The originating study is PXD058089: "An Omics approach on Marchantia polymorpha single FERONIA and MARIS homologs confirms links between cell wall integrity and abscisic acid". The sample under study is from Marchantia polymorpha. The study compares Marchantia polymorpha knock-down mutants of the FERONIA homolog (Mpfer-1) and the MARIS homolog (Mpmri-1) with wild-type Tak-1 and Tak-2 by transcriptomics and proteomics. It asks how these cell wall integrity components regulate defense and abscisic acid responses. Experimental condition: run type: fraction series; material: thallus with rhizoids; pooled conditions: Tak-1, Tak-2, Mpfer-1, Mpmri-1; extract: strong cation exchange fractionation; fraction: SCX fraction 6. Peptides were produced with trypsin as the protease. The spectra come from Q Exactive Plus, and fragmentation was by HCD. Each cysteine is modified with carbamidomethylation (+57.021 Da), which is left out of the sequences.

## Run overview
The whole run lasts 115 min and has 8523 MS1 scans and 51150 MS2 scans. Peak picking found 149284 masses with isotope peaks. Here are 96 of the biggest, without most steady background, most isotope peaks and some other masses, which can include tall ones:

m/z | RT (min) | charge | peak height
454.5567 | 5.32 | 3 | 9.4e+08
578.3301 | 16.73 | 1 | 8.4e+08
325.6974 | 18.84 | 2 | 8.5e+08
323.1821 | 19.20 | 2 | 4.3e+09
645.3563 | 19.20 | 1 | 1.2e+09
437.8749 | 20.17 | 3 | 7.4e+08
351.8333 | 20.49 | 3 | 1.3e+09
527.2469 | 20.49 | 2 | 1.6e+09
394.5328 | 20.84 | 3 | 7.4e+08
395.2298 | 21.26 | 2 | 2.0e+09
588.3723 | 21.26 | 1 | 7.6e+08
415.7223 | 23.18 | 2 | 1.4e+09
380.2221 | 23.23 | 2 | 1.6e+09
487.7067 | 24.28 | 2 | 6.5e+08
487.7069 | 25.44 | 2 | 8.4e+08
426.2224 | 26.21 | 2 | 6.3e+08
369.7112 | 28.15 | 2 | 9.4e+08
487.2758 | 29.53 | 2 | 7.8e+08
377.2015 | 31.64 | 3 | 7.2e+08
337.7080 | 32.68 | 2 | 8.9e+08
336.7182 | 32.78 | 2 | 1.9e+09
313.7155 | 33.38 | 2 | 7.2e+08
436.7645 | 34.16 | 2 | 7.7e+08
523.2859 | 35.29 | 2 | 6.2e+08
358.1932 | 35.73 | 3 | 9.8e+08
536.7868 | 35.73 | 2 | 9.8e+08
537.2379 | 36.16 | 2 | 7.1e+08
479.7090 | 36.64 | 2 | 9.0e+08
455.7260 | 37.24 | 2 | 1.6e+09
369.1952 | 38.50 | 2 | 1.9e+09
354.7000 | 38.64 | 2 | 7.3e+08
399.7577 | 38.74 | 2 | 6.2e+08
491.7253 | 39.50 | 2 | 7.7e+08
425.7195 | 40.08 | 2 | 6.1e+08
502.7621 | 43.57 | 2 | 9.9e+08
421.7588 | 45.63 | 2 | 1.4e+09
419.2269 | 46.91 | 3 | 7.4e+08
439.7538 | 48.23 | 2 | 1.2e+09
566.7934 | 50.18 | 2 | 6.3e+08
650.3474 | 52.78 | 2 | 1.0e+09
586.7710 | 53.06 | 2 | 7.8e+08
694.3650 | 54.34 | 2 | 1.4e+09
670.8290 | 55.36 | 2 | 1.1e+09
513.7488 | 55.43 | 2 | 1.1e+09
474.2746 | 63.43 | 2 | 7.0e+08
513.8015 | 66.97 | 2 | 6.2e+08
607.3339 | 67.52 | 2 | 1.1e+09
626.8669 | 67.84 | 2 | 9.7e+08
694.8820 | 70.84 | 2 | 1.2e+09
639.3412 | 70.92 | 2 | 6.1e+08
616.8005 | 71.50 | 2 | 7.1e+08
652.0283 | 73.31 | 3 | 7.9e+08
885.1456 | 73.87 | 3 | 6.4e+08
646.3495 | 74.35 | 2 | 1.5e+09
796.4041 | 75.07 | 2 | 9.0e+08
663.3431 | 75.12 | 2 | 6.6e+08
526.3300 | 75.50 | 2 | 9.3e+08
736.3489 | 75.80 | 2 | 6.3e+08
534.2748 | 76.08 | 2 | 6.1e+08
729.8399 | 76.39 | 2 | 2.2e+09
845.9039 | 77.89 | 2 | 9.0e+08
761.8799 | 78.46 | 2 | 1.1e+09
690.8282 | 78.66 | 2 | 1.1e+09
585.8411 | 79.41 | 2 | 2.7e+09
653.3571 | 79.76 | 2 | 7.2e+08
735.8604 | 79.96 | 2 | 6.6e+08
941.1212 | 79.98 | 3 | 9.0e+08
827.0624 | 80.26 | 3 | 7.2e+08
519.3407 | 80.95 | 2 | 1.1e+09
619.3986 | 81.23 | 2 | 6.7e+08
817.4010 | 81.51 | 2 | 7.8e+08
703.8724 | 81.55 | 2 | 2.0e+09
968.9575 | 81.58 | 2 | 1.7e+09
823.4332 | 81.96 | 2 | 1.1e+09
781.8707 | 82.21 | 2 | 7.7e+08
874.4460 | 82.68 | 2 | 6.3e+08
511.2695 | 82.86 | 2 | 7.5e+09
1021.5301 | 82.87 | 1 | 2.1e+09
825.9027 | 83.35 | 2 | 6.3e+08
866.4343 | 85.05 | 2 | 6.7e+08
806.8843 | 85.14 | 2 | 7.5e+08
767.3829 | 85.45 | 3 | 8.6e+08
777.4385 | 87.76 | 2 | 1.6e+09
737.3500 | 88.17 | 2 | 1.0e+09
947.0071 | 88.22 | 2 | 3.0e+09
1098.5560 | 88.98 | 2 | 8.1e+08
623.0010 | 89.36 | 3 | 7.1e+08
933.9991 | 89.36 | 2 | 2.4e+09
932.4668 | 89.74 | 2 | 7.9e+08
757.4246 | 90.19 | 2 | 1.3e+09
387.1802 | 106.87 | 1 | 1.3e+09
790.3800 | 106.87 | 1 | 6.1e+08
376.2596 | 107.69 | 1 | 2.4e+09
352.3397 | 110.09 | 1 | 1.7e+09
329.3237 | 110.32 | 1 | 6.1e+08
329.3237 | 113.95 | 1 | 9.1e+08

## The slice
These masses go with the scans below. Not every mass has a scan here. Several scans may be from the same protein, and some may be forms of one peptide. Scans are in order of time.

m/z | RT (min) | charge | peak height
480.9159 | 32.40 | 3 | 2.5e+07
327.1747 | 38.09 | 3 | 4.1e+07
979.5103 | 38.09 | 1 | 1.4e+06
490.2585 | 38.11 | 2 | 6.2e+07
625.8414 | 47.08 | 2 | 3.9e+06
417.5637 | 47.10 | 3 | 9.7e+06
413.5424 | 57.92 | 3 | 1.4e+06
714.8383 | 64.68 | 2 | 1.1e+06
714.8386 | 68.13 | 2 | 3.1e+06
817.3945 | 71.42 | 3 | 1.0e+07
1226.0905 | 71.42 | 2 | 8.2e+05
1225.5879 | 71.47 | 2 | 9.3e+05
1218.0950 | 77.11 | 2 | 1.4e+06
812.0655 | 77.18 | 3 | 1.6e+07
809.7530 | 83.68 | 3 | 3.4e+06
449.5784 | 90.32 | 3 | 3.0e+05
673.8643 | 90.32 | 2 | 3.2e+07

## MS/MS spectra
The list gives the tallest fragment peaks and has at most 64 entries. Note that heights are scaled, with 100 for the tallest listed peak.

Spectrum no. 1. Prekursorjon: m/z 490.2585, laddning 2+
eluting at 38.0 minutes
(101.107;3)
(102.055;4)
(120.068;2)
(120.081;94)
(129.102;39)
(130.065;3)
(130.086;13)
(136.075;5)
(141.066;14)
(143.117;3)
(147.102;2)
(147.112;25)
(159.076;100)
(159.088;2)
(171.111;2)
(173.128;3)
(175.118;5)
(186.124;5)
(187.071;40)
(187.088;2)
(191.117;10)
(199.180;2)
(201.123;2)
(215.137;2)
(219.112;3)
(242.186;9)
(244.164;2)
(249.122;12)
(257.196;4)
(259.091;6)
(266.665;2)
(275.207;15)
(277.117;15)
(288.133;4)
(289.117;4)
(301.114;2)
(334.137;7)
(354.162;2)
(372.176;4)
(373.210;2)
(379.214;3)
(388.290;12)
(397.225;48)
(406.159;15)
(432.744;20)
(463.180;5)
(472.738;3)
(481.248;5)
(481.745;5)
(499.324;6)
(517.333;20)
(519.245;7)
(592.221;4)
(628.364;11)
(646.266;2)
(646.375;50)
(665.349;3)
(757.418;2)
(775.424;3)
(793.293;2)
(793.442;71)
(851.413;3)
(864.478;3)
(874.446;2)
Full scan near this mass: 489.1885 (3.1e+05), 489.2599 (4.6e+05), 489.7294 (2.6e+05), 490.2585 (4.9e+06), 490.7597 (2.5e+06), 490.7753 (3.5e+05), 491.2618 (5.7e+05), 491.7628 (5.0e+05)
Annotated peaks:
* 147.11 = y1
* 275.21 = y2
* 388.29 = y3
* 517.33 = y4
* 646.38 = y5
* 793.44 = y6
* 397.23 = y6++
* 864.48 = y7
* 432.74 = y7++
* 187.07 = b2
* 334.14 = b3
* 463.18 = b4
* 592.22 = b5
* 129.10 = y1-H2O
* 130.09 = y1-NH3
* 257.20 = y2-H2O
* 499.32 = y4-H2O
* 628.36 = y5-H2O
* 159.08 = a2
* 481.25 = parent-H2O++
* 481.75 = parent-NH3++
* 191.12 = internal AF-CO
* 219.11 = internal AF
* 242.19 = internal LK
* 249.12 = internal FE-CO
* 259.09 = internal EE
* 277.12 = internal FE
* 354.16 = internal EEL-H2O
* 372.18 = internal EEL
* 406.16 = internal FEE
* 519.25 = internal FEEL
* 101.11 = Imm-K
* 102.06 = Imm-E
* 120.08 = Imm-F
Ranked matches:
- DAFEELKK	firm, 99%

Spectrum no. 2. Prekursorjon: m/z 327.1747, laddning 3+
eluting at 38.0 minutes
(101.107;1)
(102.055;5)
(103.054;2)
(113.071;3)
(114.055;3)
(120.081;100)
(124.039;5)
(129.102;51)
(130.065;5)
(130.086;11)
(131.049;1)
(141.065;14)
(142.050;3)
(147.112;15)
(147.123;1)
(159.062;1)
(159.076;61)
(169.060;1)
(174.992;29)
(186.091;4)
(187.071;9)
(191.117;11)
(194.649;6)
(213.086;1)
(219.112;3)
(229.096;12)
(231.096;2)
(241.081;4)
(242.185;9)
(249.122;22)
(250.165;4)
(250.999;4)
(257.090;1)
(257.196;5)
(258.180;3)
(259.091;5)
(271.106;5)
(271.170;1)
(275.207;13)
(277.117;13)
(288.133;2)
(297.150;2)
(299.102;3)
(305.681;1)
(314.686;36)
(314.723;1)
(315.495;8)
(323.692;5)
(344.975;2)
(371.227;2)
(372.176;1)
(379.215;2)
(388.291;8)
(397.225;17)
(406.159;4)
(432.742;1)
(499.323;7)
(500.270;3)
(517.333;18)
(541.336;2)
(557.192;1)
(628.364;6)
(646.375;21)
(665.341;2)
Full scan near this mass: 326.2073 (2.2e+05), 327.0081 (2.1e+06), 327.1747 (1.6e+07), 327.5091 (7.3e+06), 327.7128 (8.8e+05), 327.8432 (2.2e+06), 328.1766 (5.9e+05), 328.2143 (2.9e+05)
The same neutral mass as scan 1, in a different charge state and at about the same time. Recurring here: that scan's b2, y1, y2, y3, y4, y5, y6++ and y7++.
Annotated peaks:
* 147.11 = y1
* 275.21 = y2
* 388.29 = y3
* 194.65 = y3++
* 517.33 = y4
* 646.38 = y5
* 323.69 = y5++
* 397.23 = y6++
* 432.74 = y7++
* 187.07 = b2
* 129.10 = y1-H2O
* 130.09 = y1-NH3
* 257.20 = y2-H2O
* 258.18 = y2-NH3
* 499.32 = y4-H2O
* 250.17 = y4-H2O++
* 628.36 = y5-H2O
* 314.69 = y5-H2O++
* 169.06 = b2-H2O
* 159.08 = a2
* 191.12 = internal AF-CO
* 219.11 = internal AF
* 231.10 = internal EE-CO
* 241.08 = internal EE-H2O
* 242.19 = internal LK
* 249.12 = internal FE-CO
* 259.09 = internal EE
* 277.12 = internal FE
* 371.23 = internal ELK
* 372.18 = internal EEL
* 406.16 = internal FEE
* 500.27 = internal EELK
* 101.11 = Imm-K
* 102.06 = Imm-E
* 120.08 = Imm-F
Ranked matches:
- DAFEELKK	firm, 99%

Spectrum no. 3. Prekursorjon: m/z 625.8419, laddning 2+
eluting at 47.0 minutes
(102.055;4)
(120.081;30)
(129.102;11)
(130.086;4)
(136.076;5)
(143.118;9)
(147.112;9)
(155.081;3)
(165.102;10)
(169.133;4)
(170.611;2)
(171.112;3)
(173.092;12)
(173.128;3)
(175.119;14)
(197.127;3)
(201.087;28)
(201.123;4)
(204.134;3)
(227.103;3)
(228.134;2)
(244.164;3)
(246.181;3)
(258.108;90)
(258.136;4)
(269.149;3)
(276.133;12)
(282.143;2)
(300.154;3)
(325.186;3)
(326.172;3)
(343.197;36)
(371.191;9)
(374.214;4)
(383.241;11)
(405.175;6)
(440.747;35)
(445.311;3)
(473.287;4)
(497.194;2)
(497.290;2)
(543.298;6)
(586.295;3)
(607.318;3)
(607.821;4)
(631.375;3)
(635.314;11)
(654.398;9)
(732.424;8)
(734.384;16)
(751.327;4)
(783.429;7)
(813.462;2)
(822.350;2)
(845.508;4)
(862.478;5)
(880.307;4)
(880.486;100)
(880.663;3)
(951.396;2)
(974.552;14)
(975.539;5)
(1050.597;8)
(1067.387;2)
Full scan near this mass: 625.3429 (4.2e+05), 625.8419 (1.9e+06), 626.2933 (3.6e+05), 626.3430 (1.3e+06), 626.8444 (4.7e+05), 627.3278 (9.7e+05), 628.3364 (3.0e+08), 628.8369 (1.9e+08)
Annotated peaks:
* 147.11 = y1
* 246.18 = y2
* 383.24 = y3
* 654.40 = y6
* 783.43 = y7
* 880.49 = y8
* 440.75 = y8++
* 497.29 = y9++
* 1050.60 = y10
* 201.09 = b2
* 258.11 = b3
* 371.19 = b4
* 129.10 = y1-H2O
* 130.09 = y1-NH3
* 862.48 = y8-H2O
* 173.09 = a2
* 343.20 = a4
* 143.12 = internal GL-CO
* 171.11 = internal GL
* 227.10 = internal PE
* 282.14 = internal EGL-H2O
* 300.15 = internal EGL
* 635.31 = internal PEGTIH
* 102.06 = Imm-E
Ranked matches:
- AEGLPEGTIHVK	firm, 99%

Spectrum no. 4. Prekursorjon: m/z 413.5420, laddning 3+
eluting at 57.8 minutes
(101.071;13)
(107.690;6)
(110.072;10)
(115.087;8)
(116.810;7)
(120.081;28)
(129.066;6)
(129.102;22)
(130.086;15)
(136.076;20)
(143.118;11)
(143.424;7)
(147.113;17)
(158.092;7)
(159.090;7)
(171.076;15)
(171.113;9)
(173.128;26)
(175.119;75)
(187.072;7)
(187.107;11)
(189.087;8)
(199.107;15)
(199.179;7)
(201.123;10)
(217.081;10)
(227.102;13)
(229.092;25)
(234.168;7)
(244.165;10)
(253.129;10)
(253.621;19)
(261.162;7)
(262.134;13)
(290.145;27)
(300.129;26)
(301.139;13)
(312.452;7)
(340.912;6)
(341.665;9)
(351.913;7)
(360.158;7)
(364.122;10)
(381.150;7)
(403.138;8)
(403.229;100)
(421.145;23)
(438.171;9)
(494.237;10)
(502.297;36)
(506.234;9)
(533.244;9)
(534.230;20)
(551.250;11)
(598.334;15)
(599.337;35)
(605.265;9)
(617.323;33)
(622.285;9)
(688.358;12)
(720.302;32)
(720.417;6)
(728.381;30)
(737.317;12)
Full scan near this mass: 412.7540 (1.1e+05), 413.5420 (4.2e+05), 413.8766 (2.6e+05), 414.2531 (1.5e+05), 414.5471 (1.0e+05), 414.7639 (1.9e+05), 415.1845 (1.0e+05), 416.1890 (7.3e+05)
Annotated peaks:
* 175.12 = y1
* 290.15 = y2
* 403.23 = y3
* 502.30 = y4
* 617.32 = y5
* 688.36 = y6
* 381.15 = b3
* 438.17 = b4
* 551.25 = b5
* 622.29 = b6
* 737.32 = b7
* 158.09 = y1-NH3
* 364.12 = b3-NH3
* 421.15 = b4-NH3
* 533.24 = b5-H2O
* 534.23 = b5-NH3
* 605.27 = b6-NH3
* 360.16 = b7-H2O++
* 101.07 = a1
* 143.12 = internal GL-CO
* 171.11 = internal GL
* 187.07 = internal AD
* 110.07 = Imm-H
Ranked matches:
- QDHGLADVLDR	firm, 99%

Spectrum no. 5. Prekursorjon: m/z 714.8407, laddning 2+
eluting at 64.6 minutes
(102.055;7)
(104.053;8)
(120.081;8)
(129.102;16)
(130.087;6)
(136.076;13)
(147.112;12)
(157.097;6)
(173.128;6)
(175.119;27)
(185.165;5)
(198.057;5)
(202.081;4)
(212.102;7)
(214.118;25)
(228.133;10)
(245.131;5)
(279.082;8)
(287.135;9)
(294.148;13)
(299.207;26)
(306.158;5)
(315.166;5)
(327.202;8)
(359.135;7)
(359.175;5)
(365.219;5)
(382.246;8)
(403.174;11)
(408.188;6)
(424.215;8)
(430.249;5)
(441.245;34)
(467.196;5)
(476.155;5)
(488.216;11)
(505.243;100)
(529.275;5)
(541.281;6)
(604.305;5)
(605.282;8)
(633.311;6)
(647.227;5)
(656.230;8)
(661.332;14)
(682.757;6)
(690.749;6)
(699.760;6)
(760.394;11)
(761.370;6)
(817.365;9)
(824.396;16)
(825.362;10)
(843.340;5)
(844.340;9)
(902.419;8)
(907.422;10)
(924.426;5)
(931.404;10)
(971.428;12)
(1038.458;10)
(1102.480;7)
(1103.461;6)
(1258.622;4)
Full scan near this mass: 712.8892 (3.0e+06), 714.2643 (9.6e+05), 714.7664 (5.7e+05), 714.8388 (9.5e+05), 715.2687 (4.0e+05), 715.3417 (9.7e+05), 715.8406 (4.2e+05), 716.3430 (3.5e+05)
Annotated peaks:
* 147.11 = y1
* 294.15 = y2
* 408.19 = y3
* 505.24 = y4
* 604.31 = y5
* 661.33 = y6
* 824.40 = y7
* 971.43 = y8
* 1102.48 = y9
* 157.10 = b2
* 214.12 = b3
* 327.20 = b4
* 605.28 = b6
* 825.36 = b8
* 924.43 = b9
* 130.09 = y1-NH3
* 441.25 = y4-CH4SO
* 488.22 = y4-NH3
* 760.39 = y7-CH4SO
* 541.28 = b6-CH4SO
* 129.10 = a2
* 299.21 = a4
* 212.10 = internal PN
* 228.13 = internal GGL
* 245.13 = internal LM
* 279.08 = internal MM[Oxidation]
* 359.14 = internal PNM[Oxidation]
* 359.18 = internal GGLM
* 467.20 = internal M[Oxidation]YGV
* 104.05 = Imm-M
* 136.08 = Imm-Y
Ranked matches:
- VGGLMM[Oxidation]YGVPNM[Oxidation]K	firm, 98%

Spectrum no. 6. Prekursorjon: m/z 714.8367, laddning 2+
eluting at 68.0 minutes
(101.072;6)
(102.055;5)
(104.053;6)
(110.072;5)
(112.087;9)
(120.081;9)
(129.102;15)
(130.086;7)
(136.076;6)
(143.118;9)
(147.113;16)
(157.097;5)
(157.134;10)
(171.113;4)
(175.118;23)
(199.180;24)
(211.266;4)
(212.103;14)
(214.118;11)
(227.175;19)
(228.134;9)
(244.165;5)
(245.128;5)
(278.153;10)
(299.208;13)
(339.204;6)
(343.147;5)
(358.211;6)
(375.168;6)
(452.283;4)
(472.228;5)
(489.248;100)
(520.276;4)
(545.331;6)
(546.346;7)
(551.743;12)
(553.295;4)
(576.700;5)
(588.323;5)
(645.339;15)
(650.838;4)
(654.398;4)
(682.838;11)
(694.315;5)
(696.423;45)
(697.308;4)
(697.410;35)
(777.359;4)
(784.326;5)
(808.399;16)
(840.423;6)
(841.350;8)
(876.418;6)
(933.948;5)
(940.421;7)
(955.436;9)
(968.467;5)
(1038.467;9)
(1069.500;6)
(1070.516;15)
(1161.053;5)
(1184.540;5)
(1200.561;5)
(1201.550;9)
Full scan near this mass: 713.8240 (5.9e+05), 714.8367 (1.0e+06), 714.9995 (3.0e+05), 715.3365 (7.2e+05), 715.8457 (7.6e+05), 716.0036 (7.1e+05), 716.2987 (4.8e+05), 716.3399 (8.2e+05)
Same precursor as scan 5, but 3 min later. A modification may sit on another residue here, which would move the fragments between the two sites. Recurring here: that scan's b2, b3 and y1.
Annotated peaks:
* 147.11 = y1
* 278.15 = y2
* 489.25 = y4
* 588.32 = y5
* 645.34 = y6
* 808.40 = y7
* 955.44 = y8
* 551.74 = y9++
* 157.10 = b2
* 214.12 = b3
* 784.33 = b7
* 841.35 = b8
* 940.42 = b9
* 130.09 = y1-NH3
* 375.17 = y3-NH3
* 472.23 = y4-NH3
* 1038.47 = y9-CH4SO
* 777.36 = b8-CH4SO
* 129.10 = a2
* 682.84 = parent-CH4SO++
* 228.13 = internal GGL
* 104.05 = Imm-M
* 136.08 = Imm-Y
Ranked matches:
- VGGLM[Oxidation]M[Oxidation]YGVPNMK	firm, 99%

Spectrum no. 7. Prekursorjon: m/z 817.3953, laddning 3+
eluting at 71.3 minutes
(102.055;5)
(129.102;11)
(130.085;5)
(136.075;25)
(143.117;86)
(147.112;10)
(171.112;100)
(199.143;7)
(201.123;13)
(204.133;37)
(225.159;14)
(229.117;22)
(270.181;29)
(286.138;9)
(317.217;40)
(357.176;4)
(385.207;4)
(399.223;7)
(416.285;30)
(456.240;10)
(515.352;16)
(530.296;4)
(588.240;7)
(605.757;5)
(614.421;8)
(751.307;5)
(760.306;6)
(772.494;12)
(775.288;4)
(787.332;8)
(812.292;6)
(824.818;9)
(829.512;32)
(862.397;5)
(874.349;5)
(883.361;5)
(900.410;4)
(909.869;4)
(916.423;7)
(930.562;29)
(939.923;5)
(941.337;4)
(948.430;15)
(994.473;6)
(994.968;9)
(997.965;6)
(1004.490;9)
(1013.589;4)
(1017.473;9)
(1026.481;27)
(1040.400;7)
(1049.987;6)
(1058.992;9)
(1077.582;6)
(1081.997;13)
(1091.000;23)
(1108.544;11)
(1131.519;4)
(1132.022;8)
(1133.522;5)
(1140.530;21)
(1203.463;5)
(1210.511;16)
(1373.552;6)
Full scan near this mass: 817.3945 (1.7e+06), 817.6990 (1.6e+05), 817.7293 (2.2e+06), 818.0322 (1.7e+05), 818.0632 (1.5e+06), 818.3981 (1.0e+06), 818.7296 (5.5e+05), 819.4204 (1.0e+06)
Annotated peaks:
* 147.11 = y1
* 204.13 = y2
* 317.22 = y3
* 416.29 = y4
* 515.35 = y5
* 614.42 = y6
* 772.49 = y8
* 829.51 = y9
* 930.56 = y10
* 1077.58 = y11
* 948.43 = y18++
* 997.97 = y19++
* 1026.48 = y20++
* 1091.00 = y21++
* 1140.53 = y22++
* 171.11 = b2
* 270.18 = b3
* 399.22 = b4
* 456.24 = b5
* 1210.51 = b12
* 605.76 = b12++
* 129.10 = y1-H2O
* 130.09 = y1-NH3
* 1013.59 = y11-CH4SO
* 530.30 = y11-H2O++
* 939.92 = y18-NH3++
* 994.47 = y20-CH4SO++
* 1017.47 = y20-H2O++
* 1058.99 = y21-CH4SO++
* 1082.00 = y21-H2O++
* 1131.52 = y22-H2O++
* 1132.02 = y22-NH3++
* 909.87 = b18-H2O++
* 143.12 = a2
* 199.14 = internal VV
* 201.12 = internal TV
* 229.12 = internal VE
* 286.14 = internal VEG
* 385.21 = internal VVEG
* 102.06 = Imm-E
* 136.08 = Imm-Y
* 994.97 = y20-CH4SO++ isotope
Ranked matches:
- AVVEGVGDHGCEYM[Oxidation]TGGTVVVLGK	firm, 99%

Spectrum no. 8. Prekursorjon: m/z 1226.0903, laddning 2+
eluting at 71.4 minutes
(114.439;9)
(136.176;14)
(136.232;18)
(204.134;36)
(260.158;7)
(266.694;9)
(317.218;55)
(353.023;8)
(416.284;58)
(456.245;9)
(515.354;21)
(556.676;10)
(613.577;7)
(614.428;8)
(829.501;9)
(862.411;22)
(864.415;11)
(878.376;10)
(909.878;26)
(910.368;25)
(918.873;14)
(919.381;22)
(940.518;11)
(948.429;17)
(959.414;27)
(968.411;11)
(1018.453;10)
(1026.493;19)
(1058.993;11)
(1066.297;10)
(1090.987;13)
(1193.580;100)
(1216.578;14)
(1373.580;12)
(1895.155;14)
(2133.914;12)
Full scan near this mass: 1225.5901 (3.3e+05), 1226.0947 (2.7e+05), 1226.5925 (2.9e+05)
Annotated peaks:
* 204.13 = y2
* 317.22 = y3
* 416.28 = y4
* 515.35 = y5
* 614.43 = y6
* 829.50 = y9
* 862.41 = y16++
* 948.43 = y18++
* 1026.49 = y20++
* 1090.99 = y21++
* 456.25 = b5
* 864.42 = b9
* 1373.58 = b13
* 918.87 = b18++
* 968.41 = b19++
* 1058.99 = y21-CH4SO++
* 909.88 = b18-H2O++
* 959.41 = b19-H2O++
* 1193.58 = parent-CH4SO++
* 1216.58 = parent-H2O++
* 919.38 = b18++ isotope
Ranked matches:
- AVVEGVGDHGCEYM[Oxidation]TGGTVVVLGK via the M+1 peak	firm, 99%

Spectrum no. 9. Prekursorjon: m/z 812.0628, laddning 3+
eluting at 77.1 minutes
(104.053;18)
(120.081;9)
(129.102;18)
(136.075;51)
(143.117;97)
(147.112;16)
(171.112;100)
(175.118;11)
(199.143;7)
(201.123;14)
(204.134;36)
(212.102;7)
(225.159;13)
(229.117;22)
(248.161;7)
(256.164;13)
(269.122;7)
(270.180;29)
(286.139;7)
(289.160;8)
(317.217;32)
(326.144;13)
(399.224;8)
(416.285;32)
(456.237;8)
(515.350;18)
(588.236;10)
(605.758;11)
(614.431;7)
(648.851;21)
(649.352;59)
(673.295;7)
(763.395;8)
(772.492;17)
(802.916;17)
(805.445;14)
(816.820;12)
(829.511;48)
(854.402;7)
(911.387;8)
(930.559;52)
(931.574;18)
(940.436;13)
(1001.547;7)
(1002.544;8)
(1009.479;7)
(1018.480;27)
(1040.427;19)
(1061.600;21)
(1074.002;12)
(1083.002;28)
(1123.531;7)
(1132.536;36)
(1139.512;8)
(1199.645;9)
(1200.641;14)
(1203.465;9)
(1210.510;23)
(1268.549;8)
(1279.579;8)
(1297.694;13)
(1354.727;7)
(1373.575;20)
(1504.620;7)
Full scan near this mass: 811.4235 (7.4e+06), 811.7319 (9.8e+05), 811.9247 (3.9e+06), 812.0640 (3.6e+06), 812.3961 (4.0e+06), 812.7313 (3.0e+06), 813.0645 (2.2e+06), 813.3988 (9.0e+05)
Compared with scan 7, the neutral mass is about 16.00 Da lighter. Shared peaks include scan 7's y1, y2, y3, y4, y5, y8, y9 and y10. Moved by the same mass, divided by the ion's charge: that scan's y11 to 1061.60, y18++ to 940.44, y20++ to 1018.48, y21++ to 1083.00, y22++ to 1132.54.
Annotated peaks:
* 147.11 = y1
* 204.13 = y2
* 317.22 = y3
* 416.29 = y4
* 515.35 = y5
* 772.49 = y8
* 829.51 = y9
* 930.56 = y10
* 1061.60 = y11
* 854.40 = y16++
* 940.44 = y18++
* 1018.48 = y20++
* 1083.00 = y21++
* 1132.54 = y22++
* 171.11 = b2
* 270.18 = b3
* 399.22 = b4
* 1210.51 = b12
* 605.76 = b12++
* 1373.58 = b13
* 1504.62 = b14
* 129.10 = y1-H2O
* 1009.48 = y20-H2O++
* 1074.00 = y21-H2O++
* 1123.53 = y22-H2O++
* 143.12 = a2
* 199.14 = internal VV
* 201.12 = internal TV
* 229.12 = internal VE
* 286.14 = internal VEG
* 104.05 = Imm-M
* 136.08 = Imm-Y
Ranked matches:
- AVVEGVGDHGCEYMTGGTVVVLGK	firm, 99%

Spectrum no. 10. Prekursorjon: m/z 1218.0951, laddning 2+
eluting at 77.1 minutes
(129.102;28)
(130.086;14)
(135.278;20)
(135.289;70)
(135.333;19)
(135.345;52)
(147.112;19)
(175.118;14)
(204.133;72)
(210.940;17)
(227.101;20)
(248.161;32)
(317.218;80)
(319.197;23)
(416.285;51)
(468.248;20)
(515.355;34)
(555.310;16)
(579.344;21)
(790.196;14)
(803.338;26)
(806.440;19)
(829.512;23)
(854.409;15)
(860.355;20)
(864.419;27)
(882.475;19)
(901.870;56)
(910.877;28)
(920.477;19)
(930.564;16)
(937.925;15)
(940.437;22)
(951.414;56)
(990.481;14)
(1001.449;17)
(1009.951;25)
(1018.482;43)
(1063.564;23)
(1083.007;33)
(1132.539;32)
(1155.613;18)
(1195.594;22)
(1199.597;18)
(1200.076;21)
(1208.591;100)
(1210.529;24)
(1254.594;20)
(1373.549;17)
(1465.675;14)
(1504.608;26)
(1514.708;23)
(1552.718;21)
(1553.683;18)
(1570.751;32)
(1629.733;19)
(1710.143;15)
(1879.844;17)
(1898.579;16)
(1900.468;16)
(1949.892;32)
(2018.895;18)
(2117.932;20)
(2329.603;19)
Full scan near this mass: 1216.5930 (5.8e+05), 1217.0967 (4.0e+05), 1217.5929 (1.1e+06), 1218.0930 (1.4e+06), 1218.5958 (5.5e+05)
Annotated peaks:
* 147.11 = y1
* 204.13 = y2
* 317.22 = y3
* 416.29 = y4
* 515.36 = y5
* 829.51 = y9
* 930.56 = y10
* 1570.75 = y15
* 854.41 = y16++
* 1879.84 = y18
* 940.44 = y18++
* 1018.48 = y20++
* 1083.01 = y21++
* 1132.54 = y22++
* 555.31 = b6
* 864.42 = b9
* 1210.53 = b12
* 1504.61 = b14
* 803.34 = b15++
* 860.36 = b17++
* 910.88 = b18++
* 2018.90 = b20
* 1009.95 = b20++
* 2117.93 = b21
* 129.10 = y1-H2O
* 130.09 = y1-NH3
* 901.87 = b18-H2O++
* 951.41 = b19-H2O++
* 1208.59 = parent-H2O++
Ranked matches:
- AVVEGVGDHGCEYMTGGTVVVLGK via the M+1 peak	firm, 99%

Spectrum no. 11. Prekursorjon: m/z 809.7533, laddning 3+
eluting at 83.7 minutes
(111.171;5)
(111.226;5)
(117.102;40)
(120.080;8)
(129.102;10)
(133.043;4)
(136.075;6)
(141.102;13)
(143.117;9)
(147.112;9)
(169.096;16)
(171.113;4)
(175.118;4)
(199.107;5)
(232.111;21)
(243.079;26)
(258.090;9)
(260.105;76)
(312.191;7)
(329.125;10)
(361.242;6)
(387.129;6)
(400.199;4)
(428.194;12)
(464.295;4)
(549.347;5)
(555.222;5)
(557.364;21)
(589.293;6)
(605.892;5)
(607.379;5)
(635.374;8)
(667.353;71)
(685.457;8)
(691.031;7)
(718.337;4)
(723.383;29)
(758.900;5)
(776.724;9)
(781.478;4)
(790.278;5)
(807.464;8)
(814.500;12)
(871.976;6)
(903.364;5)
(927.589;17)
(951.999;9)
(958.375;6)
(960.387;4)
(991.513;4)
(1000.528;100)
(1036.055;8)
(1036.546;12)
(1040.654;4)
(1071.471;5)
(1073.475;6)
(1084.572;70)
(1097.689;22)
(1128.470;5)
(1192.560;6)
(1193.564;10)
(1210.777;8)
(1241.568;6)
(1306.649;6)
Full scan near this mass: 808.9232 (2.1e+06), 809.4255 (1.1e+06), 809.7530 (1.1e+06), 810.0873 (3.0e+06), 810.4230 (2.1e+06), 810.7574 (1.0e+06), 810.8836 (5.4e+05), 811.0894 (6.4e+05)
Annotated peaks:
* 147.11 = y1
* 361.24 = y3
* 557.36 = y5
* 685.46 = y6
* 814.50 = y7
* 927.59 = y8
* 464.30 = y8++
* 1097.69 = y10
* 549.35 = y10++
* 1210.78 = y11
* 605.89 = y11++
* 807.46 = y15++
* 952.00 = y17++
* 1000.53 = y18++
* 691.03 = y19+++
* 1084.57 = y20++
* 723.38 = y20+++
* 776.72 = y21+++
* 260.11 = b2
* 428.19 = b4
* 958.38 = b9
* 129.10 = y1-H2O
* 991.51 = y18-H2O++
* 232.11 = a2
* 400.20 = a4
* 141.10 = internal PA-CO
* 143.12 = internal LG-CO
* 169.10 = internal PA
* 171.11 = internal LG
* 258.09 = internal CP
* 329.13 = internal CPA
* 387.13 = internal PCE
* 555.22 = internal PAPCE
* 133.04 = Imm-C(cam)
Ranked matches:
- VCPAPCEGSCVLGIIEKPVTIK	firm, 99%

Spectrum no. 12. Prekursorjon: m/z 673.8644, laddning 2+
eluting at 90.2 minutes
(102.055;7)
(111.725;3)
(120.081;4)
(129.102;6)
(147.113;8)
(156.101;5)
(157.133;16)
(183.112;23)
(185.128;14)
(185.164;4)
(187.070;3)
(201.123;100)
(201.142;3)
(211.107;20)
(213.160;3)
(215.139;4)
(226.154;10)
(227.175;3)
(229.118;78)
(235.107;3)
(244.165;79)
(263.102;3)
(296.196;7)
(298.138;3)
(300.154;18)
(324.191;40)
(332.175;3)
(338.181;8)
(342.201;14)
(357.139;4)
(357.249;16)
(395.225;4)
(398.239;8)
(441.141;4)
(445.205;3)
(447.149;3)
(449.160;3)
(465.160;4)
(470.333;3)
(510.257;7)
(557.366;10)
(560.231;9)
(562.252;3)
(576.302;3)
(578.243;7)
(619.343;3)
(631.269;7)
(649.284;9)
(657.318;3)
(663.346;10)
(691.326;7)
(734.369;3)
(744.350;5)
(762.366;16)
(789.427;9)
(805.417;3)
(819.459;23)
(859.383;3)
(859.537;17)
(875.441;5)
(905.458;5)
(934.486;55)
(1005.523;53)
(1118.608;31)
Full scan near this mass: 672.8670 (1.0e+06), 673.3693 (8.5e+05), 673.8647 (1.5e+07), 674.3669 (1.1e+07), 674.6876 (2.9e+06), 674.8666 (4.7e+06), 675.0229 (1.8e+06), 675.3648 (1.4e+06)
Annotated peaks:
* 147.11 = y1
* 244.17 = y2
* 357.25 = y3
* 470.33 = y4
* 557.37 = y5
* 819.46 = y7
* 934.49 = y8
* 1005.52 = y9
* 1118.61 = y10
* 229.12 = b2
* 342.20 = b3
* 129.10 = y1-H2O
* 226.15 = y2-H2O
* 211.11 = b2-H2O
* 324.19 = b3-H2O
* 395.23 = b4-H2O
* 510.26 = b5-H2O
* 657.32 = b6-H2O
* 859.38 = b8-H2O
* 102.06 = a1
* 201.12 = a2
* 157.13 = internal LA-CO
* 185.13 = internal LA
* 185.16 = internal VL-CO
* 187.07 = internal AD
* 213.16 = internal VL
* 227.18 = internal LL
* 235.11 = internal DF-CO
* 263.10 = internal DF
* 300.15 = internal LAD
* 465.16 = internal DFDS
* 120.08 = Imm-F
Ranked matches:
- EVLADFDSLLPK	firm, 99%

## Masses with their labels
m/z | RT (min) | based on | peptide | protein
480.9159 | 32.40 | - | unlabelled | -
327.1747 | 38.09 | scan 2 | DAFEELKK | glutamate synthase (NADH) (A0AAF6AU64)
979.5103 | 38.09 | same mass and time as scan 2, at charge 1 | DAFEELKK | glutamate synthase (NADH) (A0AAF6AU64)
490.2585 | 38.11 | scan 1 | DAFEELKK | glutamate synthase (NADH) (A0AAF6AU64)
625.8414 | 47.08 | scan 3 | AEGLPEGTIHVK | glutamate synthase (NADH) (A0AAF6AU64)
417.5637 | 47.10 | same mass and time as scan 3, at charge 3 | AEGLPEGTIHVK | glutamate synthase (NADH) (A0AAF6AU64)
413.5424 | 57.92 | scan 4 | QDHGLADVLDR | glutamate synthase (NADH) (A0AAF6AU64)
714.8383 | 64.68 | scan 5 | VGGLMM[Oxidation]YGVPNM[Oxidation]K | glutamate synthase (NADH) (A0AAF6AU64)
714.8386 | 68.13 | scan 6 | VGGLM[Oxidation]M[Oxidation]YGVPNMK | glutamate synthase (NADH) (A0AAF6AU64)
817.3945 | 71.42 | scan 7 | AVVEGVGDHGCEYM[Oxidation]TGGTVVVLGK | glutamate synthase (NADH) (A0AAF6AU64)
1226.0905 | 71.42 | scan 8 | AVVEGVGDHGCEYM[Oxidation]TGGTVVVLGK via the M+1 peak | glutamate synthase (NADH) (A0AAF6AU64)
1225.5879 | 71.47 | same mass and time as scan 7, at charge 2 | AVVEGVGDHGCEYM[Oxidation]TGGTVVVLGK | glutamate synthase (NADH) (A0AAF6AU64)
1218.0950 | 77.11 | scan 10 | AVVEGVGDHGCEYMTGGTVVVLGK via the M+1 peak | glutamate synthase (NADH) (A0AAF6AU64)
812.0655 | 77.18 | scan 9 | AVVEGVGDHGCEYMTGGTVVVLGK | glutamate synthase (NADH) (A0AAF6AU64)
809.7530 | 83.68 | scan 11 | VCPAPCEGSCVLGIIEKPVTIK | glutamate synthase (NADH) (A0AAF6AU64)
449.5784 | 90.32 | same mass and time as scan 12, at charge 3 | EVLADFDSLLPK | glutamate synthase (NADH) (A0AAF6AU64)
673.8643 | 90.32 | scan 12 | EVLADFDSLLPK | glutamate synthase (NADH) (A0AAF6AU64)

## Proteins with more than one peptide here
- Scans 1, 2, 3, 4, 5, 6, 7, 8, 9, 10, 11 and 12: 7 peptides of glutamate synthase (NADH) (Mp_1g25420, A0AAF6AU64). These scans cover residues 1395-1405, 1448-1459, 1547-1570, 1636-1647, 1681-1688, 1841-1862 and 1923-1935 of its 2331 residues.